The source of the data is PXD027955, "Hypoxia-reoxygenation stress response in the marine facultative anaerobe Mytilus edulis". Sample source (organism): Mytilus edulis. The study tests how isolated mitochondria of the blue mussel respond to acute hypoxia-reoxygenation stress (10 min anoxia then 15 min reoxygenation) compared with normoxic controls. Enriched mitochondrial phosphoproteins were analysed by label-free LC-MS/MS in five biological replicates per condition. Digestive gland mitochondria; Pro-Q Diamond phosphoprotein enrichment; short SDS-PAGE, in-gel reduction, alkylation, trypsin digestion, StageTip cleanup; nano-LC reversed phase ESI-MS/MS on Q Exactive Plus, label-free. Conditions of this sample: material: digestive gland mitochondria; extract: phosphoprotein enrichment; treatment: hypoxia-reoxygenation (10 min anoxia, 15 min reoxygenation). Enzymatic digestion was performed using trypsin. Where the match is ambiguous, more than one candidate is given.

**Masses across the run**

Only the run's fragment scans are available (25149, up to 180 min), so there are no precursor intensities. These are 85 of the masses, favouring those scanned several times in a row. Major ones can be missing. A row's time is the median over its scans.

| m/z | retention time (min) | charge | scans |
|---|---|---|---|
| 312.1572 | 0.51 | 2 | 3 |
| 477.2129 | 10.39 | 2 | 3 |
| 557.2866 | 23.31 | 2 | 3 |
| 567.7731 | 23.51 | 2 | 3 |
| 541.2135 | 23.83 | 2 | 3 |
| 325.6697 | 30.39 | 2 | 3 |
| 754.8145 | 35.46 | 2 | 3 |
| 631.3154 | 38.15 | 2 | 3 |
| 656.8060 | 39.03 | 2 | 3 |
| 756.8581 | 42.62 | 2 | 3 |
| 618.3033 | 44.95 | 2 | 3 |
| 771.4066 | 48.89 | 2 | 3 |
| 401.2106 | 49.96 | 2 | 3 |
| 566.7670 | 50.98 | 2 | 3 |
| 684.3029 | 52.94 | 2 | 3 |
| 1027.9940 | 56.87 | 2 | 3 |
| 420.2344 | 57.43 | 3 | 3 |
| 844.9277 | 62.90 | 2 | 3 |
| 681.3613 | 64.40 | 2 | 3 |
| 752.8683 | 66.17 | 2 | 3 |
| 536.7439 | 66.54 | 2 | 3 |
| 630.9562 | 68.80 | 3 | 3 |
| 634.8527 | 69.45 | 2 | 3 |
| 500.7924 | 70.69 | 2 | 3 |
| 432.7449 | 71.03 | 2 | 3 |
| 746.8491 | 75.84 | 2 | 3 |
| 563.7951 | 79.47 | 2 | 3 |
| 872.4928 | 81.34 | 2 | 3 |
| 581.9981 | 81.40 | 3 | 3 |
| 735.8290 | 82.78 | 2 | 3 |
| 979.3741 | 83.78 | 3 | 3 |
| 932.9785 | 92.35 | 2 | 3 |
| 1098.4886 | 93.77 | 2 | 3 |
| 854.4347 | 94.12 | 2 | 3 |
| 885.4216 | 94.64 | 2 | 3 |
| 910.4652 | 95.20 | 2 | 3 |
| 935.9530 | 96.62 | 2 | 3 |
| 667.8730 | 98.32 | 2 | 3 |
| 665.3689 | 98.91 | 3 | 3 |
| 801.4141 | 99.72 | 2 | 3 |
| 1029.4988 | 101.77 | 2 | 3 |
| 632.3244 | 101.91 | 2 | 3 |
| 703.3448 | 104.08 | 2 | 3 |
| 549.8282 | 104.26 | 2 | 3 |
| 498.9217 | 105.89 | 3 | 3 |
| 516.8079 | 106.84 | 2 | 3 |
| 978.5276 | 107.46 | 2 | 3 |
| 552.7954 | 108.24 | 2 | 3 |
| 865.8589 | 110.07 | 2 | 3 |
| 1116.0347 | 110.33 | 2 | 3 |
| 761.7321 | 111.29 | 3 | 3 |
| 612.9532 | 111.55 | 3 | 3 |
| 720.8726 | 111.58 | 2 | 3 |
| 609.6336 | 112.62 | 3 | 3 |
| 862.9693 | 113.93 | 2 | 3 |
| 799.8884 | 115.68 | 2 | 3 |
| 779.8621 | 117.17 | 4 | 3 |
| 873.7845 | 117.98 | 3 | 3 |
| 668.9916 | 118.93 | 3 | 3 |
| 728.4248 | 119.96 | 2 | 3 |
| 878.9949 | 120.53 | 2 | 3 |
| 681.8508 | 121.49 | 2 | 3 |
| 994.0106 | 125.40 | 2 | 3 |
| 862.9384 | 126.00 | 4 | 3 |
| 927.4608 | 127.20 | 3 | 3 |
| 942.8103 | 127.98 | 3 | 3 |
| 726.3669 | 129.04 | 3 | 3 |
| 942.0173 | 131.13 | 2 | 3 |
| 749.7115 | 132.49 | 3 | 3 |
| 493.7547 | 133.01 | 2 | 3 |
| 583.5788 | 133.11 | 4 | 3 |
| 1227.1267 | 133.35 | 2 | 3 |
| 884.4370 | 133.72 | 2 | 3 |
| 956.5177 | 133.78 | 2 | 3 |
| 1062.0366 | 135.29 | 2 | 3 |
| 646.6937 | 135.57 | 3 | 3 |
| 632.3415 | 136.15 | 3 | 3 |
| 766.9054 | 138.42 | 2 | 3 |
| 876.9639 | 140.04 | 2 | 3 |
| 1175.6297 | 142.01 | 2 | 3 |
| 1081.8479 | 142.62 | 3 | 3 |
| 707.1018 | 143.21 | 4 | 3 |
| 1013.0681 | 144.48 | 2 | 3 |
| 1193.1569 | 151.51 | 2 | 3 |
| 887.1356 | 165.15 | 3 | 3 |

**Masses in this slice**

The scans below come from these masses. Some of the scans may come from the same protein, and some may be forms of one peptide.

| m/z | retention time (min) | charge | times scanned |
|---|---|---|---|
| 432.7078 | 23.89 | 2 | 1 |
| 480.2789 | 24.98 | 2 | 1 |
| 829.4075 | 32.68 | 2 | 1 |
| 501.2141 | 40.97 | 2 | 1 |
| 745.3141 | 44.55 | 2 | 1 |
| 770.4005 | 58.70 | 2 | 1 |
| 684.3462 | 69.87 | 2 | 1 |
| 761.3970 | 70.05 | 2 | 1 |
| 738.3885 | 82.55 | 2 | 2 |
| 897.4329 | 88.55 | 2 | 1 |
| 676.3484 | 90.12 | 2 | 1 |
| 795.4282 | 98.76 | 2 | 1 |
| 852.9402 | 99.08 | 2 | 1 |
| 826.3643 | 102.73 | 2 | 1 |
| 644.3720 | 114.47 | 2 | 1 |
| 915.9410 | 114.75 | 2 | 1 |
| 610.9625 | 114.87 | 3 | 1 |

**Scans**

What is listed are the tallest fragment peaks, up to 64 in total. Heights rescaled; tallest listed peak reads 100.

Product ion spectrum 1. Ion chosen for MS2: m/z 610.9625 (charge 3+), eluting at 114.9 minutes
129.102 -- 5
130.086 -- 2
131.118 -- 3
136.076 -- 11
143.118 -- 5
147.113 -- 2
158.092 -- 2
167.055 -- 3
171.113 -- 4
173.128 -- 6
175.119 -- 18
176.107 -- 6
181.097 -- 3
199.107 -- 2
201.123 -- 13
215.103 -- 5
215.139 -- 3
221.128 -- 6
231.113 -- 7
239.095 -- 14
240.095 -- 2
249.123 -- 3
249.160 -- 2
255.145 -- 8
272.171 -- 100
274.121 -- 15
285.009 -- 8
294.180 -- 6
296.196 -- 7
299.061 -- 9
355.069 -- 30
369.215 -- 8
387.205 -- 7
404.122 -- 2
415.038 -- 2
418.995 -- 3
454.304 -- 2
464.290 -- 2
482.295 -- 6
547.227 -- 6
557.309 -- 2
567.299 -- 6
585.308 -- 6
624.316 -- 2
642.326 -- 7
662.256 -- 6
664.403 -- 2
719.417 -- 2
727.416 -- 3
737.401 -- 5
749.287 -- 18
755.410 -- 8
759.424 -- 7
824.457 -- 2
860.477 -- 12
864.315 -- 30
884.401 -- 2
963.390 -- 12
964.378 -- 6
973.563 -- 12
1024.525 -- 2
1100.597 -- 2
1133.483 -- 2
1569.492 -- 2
Possible identities:
* LC(+57.02)IPTIGIVDSDC(+57.02)DPR (near certain, 99%)
Ion assignments: y1 (175.12), y2 (272.17), y4 (547.23), y5 (662.26), y6 (749.29), y7 (864.32), y8 (963.39), y10 (1133.48), b2 (274.12), b3 (387.21), b5 (585.31), b7 (755.41), y1-NH3 (158.09), y2-NH3 (255.15), b5-H2O (567.30), b7-H2O (737.40), a5 (557.31), a7 (727.42), internal-IG-CO (143.12), internal-IG (171.11), internal-PT-H2O (181.10), internal-PT (199.11), internal-VD (215.10), internal-TI (215.14), internal-PTIG (369.22), internal-PTIGI (482.30)

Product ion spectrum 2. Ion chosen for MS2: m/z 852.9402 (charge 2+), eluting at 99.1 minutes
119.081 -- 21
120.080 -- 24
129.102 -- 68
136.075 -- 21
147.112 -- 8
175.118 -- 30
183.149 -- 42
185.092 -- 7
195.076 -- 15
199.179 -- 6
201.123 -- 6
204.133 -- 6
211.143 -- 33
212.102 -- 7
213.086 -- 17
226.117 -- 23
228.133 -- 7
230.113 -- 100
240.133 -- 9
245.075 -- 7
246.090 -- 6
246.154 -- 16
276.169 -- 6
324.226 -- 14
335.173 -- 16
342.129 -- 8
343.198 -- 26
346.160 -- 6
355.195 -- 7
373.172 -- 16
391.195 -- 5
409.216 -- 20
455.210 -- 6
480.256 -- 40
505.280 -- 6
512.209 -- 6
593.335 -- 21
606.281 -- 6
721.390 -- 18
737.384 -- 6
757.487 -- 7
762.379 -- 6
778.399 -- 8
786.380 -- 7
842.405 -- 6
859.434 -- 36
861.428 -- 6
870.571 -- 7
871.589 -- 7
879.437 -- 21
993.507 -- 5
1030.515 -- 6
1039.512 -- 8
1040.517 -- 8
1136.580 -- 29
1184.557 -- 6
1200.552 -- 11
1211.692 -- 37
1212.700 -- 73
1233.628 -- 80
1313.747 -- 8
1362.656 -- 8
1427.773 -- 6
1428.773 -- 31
Possible identities:
* TQIEPGSITC(+57.02)LGIMGK (near certain, 99%)
Ion assignments: y1 (147.11), y2 (204.13), y3 (335.17), y5 (505.28), y7 (778.40), y8 (879.44), y11 (1136.58), y12 (1233.63), y13 (1362.66), b2 (230.11), b3 (343.20), y1-H2O (129.10), y8-H2O (861.43), b2-H2O (212.10), b2-NH3 (213.09), b4-NH3 (455.21), internal-PGSI (355.20)

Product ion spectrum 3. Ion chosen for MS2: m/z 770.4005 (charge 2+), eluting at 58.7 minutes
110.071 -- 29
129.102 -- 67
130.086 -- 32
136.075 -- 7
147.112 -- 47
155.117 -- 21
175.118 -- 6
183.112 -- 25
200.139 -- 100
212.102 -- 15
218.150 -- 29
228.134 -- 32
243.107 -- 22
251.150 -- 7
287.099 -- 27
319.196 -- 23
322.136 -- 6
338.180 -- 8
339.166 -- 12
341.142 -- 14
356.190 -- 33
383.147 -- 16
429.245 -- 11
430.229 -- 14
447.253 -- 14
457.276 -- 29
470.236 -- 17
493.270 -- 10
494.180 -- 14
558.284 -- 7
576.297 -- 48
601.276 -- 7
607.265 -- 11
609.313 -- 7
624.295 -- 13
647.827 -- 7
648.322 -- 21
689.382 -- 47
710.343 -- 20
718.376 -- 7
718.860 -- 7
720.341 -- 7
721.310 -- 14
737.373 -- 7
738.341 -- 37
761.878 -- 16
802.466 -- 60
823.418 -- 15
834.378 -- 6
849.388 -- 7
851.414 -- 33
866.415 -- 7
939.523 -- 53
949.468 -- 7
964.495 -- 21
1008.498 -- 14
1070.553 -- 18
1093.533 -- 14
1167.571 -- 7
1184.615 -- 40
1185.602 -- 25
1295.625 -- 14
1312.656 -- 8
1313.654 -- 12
Possible identities:
* NLQNMHLIEQTAK (near certain, 99%)
Ion assignments: y1 (147.11), y2 (218.15), y3 (319.20), y4 (447.25), y5 (576.30), y6 (689.38), y7 (802.47), y8 (939.52), y9 (1070.55), y10 (1184.62), y11 (1312.66), b2 (228.13), b3 (356.19), b4 (470.24), b5 (601.28), b6 (738.34), b7 (851.41), b8 (964.50), b9 (1093.53), y1-H2O (129.10), y1-NH3 (130.09), y4-H2O (429.25), y4-NH3 (430.23), y5-H2O (558.28), y10-NH3 (1167.57), y11-NH3 (1295.63), y11-H2O²⁺ (647.83), y11-NH3²⁺ (648.32), b3-H2O (338.18), b3-NH3 (339.17), b6-NH3 (721.31), b7-NH3 (834.38), a2 (200.14), a6 (710.34), a7 (823.42), parent-NH3²⁺ (761.88), internal-QN (243.11), internal-HL (251.15), internal-NMH (383.15), imm H (110.07), y11 M+1 (1313.65)

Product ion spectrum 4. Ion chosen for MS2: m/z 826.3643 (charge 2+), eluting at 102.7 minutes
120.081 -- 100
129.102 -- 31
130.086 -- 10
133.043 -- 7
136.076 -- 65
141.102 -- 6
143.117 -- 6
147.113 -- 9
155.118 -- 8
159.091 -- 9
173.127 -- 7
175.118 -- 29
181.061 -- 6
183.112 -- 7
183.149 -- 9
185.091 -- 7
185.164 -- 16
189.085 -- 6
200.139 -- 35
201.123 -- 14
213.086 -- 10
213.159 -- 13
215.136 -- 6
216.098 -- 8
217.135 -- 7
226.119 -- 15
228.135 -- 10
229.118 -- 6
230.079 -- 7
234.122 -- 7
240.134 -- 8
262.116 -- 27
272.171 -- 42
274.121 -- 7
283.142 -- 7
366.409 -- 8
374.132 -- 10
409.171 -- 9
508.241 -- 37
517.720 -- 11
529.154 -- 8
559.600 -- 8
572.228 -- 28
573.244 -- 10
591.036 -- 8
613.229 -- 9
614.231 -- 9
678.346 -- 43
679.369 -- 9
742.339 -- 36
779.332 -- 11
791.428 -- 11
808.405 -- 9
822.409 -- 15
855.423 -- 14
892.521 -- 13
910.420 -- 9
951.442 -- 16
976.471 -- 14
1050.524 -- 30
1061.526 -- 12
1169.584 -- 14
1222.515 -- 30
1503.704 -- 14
Possible identities:
* FNEDGSFIGIYM(+15.99)DK (very likely, 90%)
Ion assignments: y1 (147.11), y3 (409.17), y4 (572.23), y6 (742.34), y7 (855.42), b2 (262.12), y1-H2O (129.10), y1-NH3 (130.09), y7-CH4SO (791.43), b3-NH3 (374.13), a2 (234.12), imm F (120.08), imm Y (136.08)

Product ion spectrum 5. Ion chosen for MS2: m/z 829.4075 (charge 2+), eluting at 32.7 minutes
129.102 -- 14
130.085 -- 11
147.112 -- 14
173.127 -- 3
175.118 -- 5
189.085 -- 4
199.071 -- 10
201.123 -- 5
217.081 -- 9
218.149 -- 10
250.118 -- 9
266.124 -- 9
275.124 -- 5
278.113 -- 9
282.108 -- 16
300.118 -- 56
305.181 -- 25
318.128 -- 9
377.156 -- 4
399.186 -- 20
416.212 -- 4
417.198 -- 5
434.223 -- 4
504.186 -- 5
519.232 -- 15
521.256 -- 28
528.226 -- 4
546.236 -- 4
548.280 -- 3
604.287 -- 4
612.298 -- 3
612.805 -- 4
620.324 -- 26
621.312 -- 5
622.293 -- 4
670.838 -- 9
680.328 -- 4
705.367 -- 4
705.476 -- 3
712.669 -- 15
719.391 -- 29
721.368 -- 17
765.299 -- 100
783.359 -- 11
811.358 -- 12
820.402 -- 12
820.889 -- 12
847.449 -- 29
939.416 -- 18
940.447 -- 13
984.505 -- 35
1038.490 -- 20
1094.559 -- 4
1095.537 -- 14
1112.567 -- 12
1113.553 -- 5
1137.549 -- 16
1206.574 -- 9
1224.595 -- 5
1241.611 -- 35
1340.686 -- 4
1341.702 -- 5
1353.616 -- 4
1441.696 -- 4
Possible identities:
* DTTVEQHQVVSESAK (near certain, 99%)
Ion assignments: y1 (147.11), y2 (218.15), y3 (305.18), y4 (434.22), y5 (521.26), y6 (620.32), y7 (719.39), y8 (847.45), y9 (984.51), y10 (1112.57), y11 (1241.61), y11²⁺ (621.31), y12 (1340.69), y12²⁺ (670.84), y13²⁺ (721.37), b2 (217.08), b3 (318.13), b4 (417.20), b5 (546.24), b7 (811.36), b8 (939.42), b9 (1038.49), b10 (1137.55), b11 (1224.60), b12 (1353.62), y1-H2O (129.10), y1-NH3 (130.09), y2-NH3 (201.12), y4-H2O (416.21), y10-H2O (1094.56), y10-NH3 (1095.54), y10-NH3²⁺ (548.28), y11-H2O²⁺ (612.30), b2-H2O (199.07), b3-H2O (300.12), b4-H2O (399.19), b5-H2O (528.23), b11-H2O (1206.57), b11-NH3²⁺ (604.29), a2 (189.09), a7 (783.36), parent-H2O²⁺ (820.40), parent-NH3²⁺ (820.89), internal-QH (266.12), y11-H2O²⁺ M+1 (612.81)

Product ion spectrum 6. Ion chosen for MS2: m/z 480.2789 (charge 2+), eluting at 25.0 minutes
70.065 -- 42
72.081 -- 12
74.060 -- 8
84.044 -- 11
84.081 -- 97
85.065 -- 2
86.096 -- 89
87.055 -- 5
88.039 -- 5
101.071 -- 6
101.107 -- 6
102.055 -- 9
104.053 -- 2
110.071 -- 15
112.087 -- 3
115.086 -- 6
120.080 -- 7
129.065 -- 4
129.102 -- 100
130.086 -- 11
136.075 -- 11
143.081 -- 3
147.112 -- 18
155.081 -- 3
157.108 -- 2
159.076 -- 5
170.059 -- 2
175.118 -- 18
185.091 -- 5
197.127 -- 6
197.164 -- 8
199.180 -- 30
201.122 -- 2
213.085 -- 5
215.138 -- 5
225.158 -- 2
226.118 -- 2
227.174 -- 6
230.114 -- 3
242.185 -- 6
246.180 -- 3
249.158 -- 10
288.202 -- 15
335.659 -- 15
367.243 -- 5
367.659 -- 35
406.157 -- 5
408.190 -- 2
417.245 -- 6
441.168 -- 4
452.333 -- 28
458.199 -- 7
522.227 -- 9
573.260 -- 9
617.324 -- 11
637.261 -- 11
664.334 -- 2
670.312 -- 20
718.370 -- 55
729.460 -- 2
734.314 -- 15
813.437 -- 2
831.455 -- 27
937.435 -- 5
Possible identities:
* KLTAEELR (near certain, 99%)
Ion assignments: y1 (175.12), y2 (288.20), y3 (417.25), y5 (617.32), y6 (718.37), y7 (831.46), b2 (242.19), y1-H2O (157.11), y7-H2O (813.44), b2-NH3 (225.16), a1 (101.11), imm T (74.06), imm E-H2O (84.04), imm K-NH3 (84.08), imm L/I (86.10), imm E (102.06), imm R-NH3 (112.09)

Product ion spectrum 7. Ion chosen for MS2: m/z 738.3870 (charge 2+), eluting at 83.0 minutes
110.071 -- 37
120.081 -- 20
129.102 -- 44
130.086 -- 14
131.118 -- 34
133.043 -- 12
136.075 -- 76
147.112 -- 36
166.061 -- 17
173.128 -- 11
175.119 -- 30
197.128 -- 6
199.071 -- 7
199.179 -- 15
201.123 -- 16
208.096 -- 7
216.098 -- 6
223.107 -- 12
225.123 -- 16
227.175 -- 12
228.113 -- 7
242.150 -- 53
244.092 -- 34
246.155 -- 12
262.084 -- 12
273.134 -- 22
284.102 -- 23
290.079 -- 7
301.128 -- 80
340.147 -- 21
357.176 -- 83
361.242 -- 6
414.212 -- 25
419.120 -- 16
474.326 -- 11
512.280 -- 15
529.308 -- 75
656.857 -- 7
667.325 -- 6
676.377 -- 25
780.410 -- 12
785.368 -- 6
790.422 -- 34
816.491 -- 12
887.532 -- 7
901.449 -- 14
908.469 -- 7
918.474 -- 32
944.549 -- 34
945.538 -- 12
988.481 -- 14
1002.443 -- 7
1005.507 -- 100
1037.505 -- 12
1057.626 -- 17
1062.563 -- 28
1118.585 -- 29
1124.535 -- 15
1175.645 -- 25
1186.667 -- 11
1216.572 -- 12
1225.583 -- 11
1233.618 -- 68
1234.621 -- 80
Possible identities:
* YHLSDDGTILTIK (very likely, 95%)
Ion assignments: y1 (147.11), y3 (361.24), y4 (474.33), y10 (1062.56), y11 (1175.65), y12²⁺ (656.86), b2 (301.13), b3 (414.21), b9 (1002.44), b11 (1216.57), y1-H2O (129.10), y1-NH3 (130.09), a2 (273.13), imm H (110.07), imm Y (136.08)
Probably mixed in: LQDISQNFPSVAR/2 at m/z 737.89, with y1 (175.12), b2 (242.15), y2 (246.16), b3 (357.18), y5 (529.31), y6 (676.38), y7 (790.42), y8 (918.47), y9 (1005.51), y10 (1118.59), y11 (1233.62)

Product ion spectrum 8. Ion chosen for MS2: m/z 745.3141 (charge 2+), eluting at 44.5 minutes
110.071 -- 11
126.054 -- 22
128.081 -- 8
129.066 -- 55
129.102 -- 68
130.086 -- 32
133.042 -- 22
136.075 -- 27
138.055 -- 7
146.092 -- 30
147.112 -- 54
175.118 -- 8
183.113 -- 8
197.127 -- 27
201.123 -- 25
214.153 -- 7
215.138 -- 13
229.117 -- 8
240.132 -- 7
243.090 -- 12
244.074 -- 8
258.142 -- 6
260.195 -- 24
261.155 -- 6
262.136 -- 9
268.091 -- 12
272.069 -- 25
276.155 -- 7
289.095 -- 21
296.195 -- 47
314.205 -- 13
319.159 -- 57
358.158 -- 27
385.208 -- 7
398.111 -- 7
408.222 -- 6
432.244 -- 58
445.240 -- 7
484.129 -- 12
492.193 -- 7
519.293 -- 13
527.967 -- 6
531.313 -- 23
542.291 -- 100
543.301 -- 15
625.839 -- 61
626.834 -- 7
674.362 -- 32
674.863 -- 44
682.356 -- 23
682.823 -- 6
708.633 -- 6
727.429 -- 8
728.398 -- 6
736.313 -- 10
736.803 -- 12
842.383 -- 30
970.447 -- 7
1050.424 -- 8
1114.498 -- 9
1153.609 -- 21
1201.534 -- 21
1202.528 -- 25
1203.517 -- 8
Possible identities:
* QC(+57.02)SGSQC(+57.02)YC(+57.02)VLK (near certain, 99%)
Ion assignments: y1 (147.11), y2 (260.20), y4 (519.29), y5 (682.36), y6 (842.38), y7 (970.45), y9 (1114.50), y10 (1201.53), b2 (289.10), y1-H2O (129.10), y1-NH3 (130.09), b2-NH3 (272.07), parent-H2O²⁺ (736.31), parent-NH3²⁺ (736.80), internal-C(+57.02)YC(+57.02) (484.13), imm C(cam) (133.04), imm Y (136.08), y10 M+1 (1202.53)

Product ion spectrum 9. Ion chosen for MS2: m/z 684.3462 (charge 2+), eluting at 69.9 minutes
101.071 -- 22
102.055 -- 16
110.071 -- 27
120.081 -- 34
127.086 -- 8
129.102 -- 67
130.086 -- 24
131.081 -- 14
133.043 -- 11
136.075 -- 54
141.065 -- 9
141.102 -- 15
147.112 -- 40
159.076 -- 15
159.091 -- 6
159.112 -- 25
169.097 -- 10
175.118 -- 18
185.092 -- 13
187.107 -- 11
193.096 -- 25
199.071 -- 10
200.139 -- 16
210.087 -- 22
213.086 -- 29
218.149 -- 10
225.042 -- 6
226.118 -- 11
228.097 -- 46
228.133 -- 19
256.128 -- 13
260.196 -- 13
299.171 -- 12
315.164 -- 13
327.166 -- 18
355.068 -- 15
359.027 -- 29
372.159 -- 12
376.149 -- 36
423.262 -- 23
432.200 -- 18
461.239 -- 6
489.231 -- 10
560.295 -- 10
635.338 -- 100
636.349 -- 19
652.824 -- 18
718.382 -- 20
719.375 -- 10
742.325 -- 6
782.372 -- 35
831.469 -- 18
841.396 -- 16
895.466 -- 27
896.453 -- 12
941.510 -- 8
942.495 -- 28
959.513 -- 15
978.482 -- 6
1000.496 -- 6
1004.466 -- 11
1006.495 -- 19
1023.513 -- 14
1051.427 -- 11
Possible identities:
* ASSVQLM(+15.99)PDYLK (near certain, 99%)
Ion assignments: y1 (147.11), y2 (260.20), y3 (423.26), y5 (635.34), y6 (782.37), y8 (1023.51), b2 (159.08), y1-H2O (129.10), y1-NH3 (130.09), y8-CH4SO (959.51), y8-NH3 (1006.50), b2-H2O (141.07), b3-H2O (228.10), b4-H2O (327.17), a2 (131.08), internal-SVQ (315.16), internal-PDY (376.15), internal-PDYL (489.23), imm Q (101.07), imm Y (136.08)

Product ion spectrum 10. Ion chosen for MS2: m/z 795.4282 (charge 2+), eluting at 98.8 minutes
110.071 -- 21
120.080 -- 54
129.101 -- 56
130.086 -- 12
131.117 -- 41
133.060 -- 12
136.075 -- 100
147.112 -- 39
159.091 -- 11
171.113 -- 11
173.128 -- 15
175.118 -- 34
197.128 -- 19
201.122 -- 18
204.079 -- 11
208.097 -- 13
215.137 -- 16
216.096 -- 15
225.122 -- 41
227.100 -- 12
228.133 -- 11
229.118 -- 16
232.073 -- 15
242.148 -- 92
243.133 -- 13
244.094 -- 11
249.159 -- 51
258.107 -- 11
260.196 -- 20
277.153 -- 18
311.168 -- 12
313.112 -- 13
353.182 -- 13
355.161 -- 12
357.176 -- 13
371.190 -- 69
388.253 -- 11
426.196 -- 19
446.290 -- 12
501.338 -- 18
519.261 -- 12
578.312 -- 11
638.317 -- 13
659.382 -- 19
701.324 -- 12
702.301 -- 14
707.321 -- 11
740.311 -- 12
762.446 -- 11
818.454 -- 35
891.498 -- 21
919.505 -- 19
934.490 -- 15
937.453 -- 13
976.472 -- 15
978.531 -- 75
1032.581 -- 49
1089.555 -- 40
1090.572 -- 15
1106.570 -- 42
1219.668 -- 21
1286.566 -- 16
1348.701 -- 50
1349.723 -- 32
Possible identities:
* LQELQSEFNLQIK (near certain, 99%)
Ion assignments: y1 (147.11), y2 (260.20), y3 (388.25), y4 (501.34), y6 (762.45), y7 (891.50), y8 (978.53), y9 (1106.57), y10 (1219.67), y11 (1348.70), b2 (242.15), b3 (371.19), y1-H2O (129.10), y1-NH3 (130.09), y9-NH3 (1089.56), b2-NH3 (225.12), b3-H2O (353.18), internal-EL-CO (215.14), internal-QS (216.10), internal-NL (228.13), internal-EL (243.13), internal-QE (258.11), imm F (120.08)

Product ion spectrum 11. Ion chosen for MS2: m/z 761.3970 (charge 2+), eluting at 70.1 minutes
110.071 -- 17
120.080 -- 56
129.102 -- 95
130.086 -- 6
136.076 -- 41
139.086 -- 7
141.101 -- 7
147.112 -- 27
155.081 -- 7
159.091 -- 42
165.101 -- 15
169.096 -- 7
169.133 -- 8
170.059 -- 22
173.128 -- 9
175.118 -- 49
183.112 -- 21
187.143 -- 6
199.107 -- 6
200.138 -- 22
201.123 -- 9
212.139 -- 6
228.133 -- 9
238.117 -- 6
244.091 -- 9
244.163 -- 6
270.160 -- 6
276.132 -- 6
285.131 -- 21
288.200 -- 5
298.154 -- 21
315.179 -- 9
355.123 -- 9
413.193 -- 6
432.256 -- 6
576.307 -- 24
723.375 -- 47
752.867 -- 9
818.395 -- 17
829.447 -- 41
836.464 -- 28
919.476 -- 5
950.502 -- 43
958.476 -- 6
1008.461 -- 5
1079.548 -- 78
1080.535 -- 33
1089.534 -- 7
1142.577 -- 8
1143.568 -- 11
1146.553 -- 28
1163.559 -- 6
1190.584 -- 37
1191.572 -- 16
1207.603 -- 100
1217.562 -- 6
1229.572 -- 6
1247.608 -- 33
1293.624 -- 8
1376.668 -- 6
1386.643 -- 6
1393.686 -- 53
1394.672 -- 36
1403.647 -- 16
Possible identities:
* KWQENLFTNSVR (near certain, 99%)
Ion assignments: y1 (175.12), y5 (576.31), y6 (723.38), y7 (836.46), y8 (950.50), y9 (1079.55), y10 (1207.60), y11 (1393.69), b2 (315.18), y10-NH3 (1190.58), y11-NH3 (1376.67), b2-NH3 (298.15), b9-H2O (1143.57), internal-NL-CO (200.14), internal-NL (228.13), internal-EN (244.09), imm F (120.08), imm W (159.09)

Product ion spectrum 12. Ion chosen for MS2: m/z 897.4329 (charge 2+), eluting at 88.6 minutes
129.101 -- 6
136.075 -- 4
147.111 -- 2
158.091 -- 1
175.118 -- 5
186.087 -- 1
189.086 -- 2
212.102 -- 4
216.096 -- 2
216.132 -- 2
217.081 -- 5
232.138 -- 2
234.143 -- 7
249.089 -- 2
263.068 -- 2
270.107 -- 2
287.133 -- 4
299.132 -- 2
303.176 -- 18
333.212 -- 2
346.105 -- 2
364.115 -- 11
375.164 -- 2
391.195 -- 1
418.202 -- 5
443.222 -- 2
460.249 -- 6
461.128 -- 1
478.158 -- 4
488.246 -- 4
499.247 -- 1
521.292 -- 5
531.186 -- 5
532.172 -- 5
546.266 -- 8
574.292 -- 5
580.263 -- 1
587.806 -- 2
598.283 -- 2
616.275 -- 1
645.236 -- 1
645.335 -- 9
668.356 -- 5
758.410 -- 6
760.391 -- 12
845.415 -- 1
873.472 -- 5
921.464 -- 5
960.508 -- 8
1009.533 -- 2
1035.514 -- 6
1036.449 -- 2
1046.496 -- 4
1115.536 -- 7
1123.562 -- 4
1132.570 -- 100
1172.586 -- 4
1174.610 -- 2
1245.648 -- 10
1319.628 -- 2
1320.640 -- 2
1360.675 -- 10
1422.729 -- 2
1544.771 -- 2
Possible identities:
* ANTM(+15.99)DLPNYLVQDAGR (very likely, 90%)
Ion assignments: y1 (175.12), y2 (232.14), y3 (303.18), y4 (418.20), y5 (546.27), y6 (645.34), y7 (758.41), y8 (921.46), y9 (1035.51), y10 (1132.57), y11 (1245.65), y12 (1360.68), b2 (186.09), b3 (287.13), y10-NH3 (1115.54), y14-CH4SO (1544.77), b3-NH3 (270.11), b5-H2O (531.19), b5-NH3 (532.17), b6-CH4SO (598.28), a2 (158.09), internal-PN (212.10), internal-NT (216.10), internal-TM(+15.99) (249.09), internal-M(+15.99)D (263.07), internal-TM(+15.99)D-H2O (346.11), internal-TM(+15.99)D (364.12), internal-PNY (375.16), internal-NYL (391.20), internal-NTM(+15.99)D (478.16), internal-LPNY (488.25), imm Y (136.08)

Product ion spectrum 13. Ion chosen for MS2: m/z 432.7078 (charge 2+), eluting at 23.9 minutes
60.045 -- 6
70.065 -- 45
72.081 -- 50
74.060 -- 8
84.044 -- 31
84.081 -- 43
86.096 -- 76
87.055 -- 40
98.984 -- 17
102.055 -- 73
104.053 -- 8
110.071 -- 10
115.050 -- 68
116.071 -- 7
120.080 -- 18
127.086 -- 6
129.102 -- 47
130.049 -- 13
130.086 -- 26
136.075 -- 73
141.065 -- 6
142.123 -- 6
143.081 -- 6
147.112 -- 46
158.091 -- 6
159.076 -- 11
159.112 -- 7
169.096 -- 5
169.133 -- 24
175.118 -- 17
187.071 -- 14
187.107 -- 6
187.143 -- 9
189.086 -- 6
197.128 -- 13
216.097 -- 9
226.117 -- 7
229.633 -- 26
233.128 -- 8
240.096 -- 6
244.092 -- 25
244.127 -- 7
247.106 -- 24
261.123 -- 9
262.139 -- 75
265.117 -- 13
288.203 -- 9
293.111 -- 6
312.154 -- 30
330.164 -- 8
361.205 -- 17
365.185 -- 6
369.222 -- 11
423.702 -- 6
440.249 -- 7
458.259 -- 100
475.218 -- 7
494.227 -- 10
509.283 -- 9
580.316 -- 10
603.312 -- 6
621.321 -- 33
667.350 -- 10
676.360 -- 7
Possible identities:
* GGEYPVDK (near certain, 99%)
Ion assignments: y1 (147.11), y2 (262.14), y3 (361.21), y4 (458.26), y4²⁺ (229.63), y5 (621.32), b2 (115.05), b3 (244.09), y1-H2O (129.10), y1-NH3 (130.09), y2-H2O (244.13), y4-H2O (440.25), y5-H2O (603.31), a2 (87.06), a3 (216.10), parent-H2O²⁺ (423.70), internal-GE-CO (159.08), internal-PV-CO (169.13), internal-GE (187.07), internal-PV (197.13), internal-YP-CO (233.13), internal-YP (261.12), internal-EY-CO (265.12), internal-EY (293.11), internal-PVD (312.15), internal-YPVD (475.22), imm P (70.07), imm V (72.08), imm E-H2O (84.04), imm K-NH3 (84.08), imm E (102.06), imm Y (136.08)

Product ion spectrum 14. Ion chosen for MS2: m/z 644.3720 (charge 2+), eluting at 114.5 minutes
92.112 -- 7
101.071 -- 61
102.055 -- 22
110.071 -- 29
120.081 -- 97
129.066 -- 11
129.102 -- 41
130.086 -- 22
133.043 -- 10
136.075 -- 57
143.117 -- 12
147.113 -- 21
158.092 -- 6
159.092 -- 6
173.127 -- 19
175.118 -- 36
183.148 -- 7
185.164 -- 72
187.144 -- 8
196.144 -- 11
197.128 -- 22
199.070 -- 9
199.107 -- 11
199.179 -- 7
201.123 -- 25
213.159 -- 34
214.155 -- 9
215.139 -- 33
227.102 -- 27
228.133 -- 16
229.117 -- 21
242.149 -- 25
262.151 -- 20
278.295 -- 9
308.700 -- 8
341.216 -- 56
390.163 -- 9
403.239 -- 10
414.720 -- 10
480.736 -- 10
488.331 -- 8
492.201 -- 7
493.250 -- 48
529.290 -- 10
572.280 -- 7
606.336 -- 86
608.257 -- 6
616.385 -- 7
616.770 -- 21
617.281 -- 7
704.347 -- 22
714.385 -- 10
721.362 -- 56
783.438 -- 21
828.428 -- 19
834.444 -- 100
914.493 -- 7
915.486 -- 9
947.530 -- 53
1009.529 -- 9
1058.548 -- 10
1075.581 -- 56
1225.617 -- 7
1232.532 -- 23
Possible identities:
* IVQILDIGFNR (near certain, 99%)
Ion assignments: y1 (175.12), y4 (493.25), y5 (606.34), y6 (721.36), y7 (834.44), y8 (947.53), y9 (1075.58), b2 (213.16), b3 (341.22), y1-NH3 (158.09), y9-NH3 (1058.55), y9-H2O²⁺ (529.29), a2 (185.16), internal-LD-CO (201.12), internal-QI-CO (214.16), internal-VQ (228.13), internal-LD (229.12), internal-QI (242.15), imm Q (101.07), imm F (120.08)

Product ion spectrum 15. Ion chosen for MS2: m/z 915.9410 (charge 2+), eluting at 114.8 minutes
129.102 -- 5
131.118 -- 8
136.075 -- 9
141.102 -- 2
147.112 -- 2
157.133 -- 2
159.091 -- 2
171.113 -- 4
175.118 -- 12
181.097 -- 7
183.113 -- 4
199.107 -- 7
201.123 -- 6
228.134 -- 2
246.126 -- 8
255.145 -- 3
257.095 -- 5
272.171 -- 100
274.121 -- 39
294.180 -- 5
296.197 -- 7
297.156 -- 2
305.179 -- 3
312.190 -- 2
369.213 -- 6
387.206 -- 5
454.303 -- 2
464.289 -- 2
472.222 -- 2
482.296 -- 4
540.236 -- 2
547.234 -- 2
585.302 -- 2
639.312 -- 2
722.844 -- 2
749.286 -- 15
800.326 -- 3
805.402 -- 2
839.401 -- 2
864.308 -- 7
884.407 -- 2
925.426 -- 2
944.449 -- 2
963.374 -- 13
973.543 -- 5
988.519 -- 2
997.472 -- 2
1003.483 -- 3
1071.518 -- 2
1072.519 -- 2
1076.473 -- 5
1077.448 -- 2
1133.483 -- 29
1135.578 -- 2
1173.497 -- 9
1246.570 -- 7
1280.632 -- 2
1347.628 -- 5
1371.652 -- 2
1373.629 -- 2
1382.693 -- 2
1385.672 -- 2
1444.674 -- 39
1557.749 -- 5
The same neutral mass as scan 1, in a different charge state and at about the same time. The peaks in common include that scan's b5, y1, y2, y4, y6, y7, y8 and y10.
Possible identities:
* LC(+57.02)IPTIGIVDSDC(+57.02)DPR (near certain, 99%)
Ion assignments: y1 (175.12), y2 (272.17), y4 (547.23), y6 (749.29), y7 (864.31), y8 (963.37), y9 (1076.47), y10 (1133.48), y11 (1246.57), y12 (1347.63), y13²⁺ (722.84), y14 (1557.75), b2 (274.12), b3 (387.21), b5 (585.30), b13 (1444.67), y2-NH3 (255.15), a2 (246.13), internal-IG (171.11), internal-PT-H2O (181.10), internal-PT (199.11), internal-IPT-H2O (294.18), internal-IPT (312.19), internal-PTIG (369.21), internal-C(+57.02)IPT (472.22), internal-PTIGI (482.30)
Probably mixed in: DIPAQNEVQYTISNVEHNADTVSAK/3 at m/z 915.11, with y1 (147.11), y3 (305.18), b6 (639.31), y8 (805.40), y13 (1371.65)

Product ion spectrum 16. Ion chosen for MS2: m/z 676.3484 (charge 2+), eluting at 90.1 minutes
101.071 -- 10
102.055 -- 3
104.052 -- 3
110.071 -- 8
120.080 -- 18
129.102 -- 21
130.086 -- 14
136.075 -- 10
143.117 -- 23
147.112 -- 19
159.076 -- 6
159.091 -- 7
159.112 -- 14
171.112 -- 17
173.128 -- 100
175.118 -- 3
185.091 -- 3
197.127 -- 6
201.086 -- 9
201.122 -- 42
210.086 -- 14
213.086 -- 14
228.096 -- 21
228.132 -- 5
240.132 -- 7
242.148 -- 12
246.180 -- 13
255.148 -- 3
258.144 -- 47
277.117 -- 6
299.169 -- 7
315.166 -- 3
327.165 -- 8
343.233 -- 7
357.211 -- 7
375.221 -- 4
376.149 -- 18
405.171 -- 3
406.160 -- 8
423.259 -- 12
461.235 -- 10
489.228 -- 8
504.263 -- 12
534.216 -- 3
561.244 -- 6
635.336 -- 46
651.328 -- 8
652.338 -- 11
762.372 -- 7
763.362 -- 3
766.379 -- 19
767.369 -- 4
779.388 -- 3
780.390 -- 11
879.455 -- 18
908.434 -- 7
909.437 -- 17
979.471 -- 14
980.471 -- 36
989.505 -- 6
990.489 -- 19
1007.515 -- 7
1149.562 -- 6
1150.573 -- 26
Against scan 9, this peptide measures about 16.00 Da lighter. Shared peaks include that scan's b2, y1, y3 and y5. Moved by the same mass: scan 9's y6 to 766.38, y8 to 1007.52.
Possible identities:
* ASSVQLMPDYLK (near certain, 99%)
Ion assignments: y1 (147.11), y3 (423.26), y5 (635.34), y6 (766.38), y7 (879.46), y8 (1007.52), y8²⁺ (504.26), b2 (159.08), y1-H2O (129.10), y1-NH3 (130.09), y8-H2O (989.51), y8-NH3 (990.49), b3-H2O (228.10), b4-H2O (327.17), internal-SVQ (315.17), internal-PDY (376.15), internal-PDYL (489.23), imm Q (101.07), imm M (104.05), imm Y (136.08)

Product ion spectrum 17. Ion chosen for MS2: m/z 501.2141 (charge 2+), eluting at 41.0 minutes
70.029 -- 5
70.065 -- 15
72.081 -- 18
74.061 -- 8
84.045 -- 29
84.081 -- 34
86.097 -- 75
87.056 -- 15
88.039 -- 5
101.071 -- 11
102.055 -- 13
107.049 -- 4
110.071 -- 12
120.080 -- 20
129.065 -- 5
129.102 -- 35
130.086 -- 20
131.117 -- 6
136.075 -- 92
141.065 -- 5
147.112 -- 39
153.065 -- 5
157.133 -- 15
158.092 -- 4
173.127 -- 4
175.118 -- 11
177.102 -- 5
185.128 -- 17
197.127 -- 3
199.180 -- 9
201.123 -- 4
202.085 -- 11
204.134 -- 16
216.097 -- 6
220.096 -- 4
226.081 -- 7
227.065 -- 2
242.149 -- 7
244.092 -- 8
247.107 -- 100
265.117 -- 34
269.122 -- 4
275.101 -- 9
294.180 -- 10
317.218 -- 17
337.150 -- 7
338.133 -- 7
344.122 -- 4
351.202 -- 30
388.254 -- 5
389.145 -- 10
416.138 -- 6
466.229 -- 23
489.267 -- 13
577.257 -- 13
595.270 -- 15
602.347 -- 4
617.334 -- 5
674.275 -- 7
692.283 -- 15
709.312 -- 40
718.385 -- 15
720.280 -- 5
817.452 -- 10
Possible identities:
* EYNEDGFK (near certain, 99%)
Ion assignments: y1 (147.11), y2 (294.18), y3 (351.20), y4 (466.23), y5 (595.27), y6 (709.31), y1-H2O (129.10), y1-NH3 (130.09), y5-H2O (577.26), y6-NH3 (692.28), b2-H2O (275.10), b3-H2O (389.15), a1 (102.06), a2 (265.12), internal-NEDG (416.14), imm E-H2O (84.05), imm K-NH3 (84.08), imm N (87.06), imm D (88.04), imm F (120.08), imm Y (136.08)

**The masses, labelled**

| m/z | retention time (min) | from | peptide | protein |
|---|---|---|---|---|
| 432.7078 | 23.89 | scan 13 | GGEYPVDK | Ig-like domain-containing protein (A0A8S3TW36) |
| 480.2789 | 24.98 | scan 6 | KLTAEELR | DOCK1 (A0A8S3Q4U3) |
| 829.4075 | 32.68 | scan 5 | DTTVEQHQVVSESAK | RP-S2 (A0A8S3TYX1) |
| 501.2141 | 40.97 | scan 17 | EYNEDGFK | ACTR1 (A0A8S3Q404) |
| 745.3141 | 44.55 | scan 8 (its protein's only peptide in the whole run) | QC(+57.02)SGSQC(+57.02)YC(+57.02)VLK | TG (A0A8S3S8M8) (rests on one peptide) |
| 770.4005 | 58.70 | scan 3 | NLQNMHLIEQTAK | RP-S2 (A0A8S3TYX1) |
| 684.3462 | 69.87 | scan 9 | ASSVQLM(+15.99)PDYLK | TRIB1_2 (A0A8S3SZ87) |
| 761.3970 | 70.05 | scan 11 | KWQENLFTNSVR | RP-S2 (A0A8S3TYX1) |
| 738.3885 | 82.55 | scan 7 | YHLSDDGTILTIK | Ig-like domain-containing protein (A0A8S3TW36) |
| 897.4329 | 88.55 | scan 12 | ANTM(+15.99)DLPNYLVQDAGR | peptidyl-tRNA hydrolase (A0A8S3U458) |
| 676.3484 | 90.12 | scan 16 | ASSVQLMPDYLK | TRIB1_2 (A0A8S3SZ87) |
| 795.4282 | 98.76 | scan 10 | LQELQSEFNLQIK | RP-S2 (A0A8S3TYX1) |
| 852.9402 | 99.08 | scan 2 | TQIEPGSITC(+57.02)LGIMGK | peptidyl-tRNA hydrolase (A0A8S3U458) |
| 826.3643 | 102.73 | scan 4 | FNEDGSFIGIYM(+15.99)DK | Ig-like domain-containing protein (A0A8S3TW36) |
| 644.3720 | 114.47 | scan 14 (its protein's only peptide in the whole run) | IVQILDIGFNR | CPN2 (A0A8S3RJI7) (rests on one peptide) |
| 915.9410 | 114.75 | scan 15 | LC(+57.02)IPTIGIVDSDC(+57.02)DPR | RP-S2 (A0A8S3TYX1) |
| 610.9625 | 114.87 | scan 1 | LC(+57.02)IPTIGIVDSDC(+57.02)DPR | RP-S2 (A0A8S3TYX1) |

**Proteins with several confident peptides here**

- Scans 1, 3, 5, 10, 11 and 15: 5 peptides of RP-S2 (MEDL_49016, A0A8S3TYX1). These scans cover residues 50-62, 160-172, 182-193 and 212-242 of its 251 residues.
- Scans 2 and 12: 2 peptides of peptidyl-tRNA hydrolase (MEDL_49357, A0A8S3U458). These scans cover residues 194-225 of its 239 residues.
- Scans 4, 7 and 13: 3 peptides of Ig-like domain-containing protein (MEDL_46738, A0A8S3TW36). These scans cover residues 385-397, 596-603 and 666-679 of its 685 residues.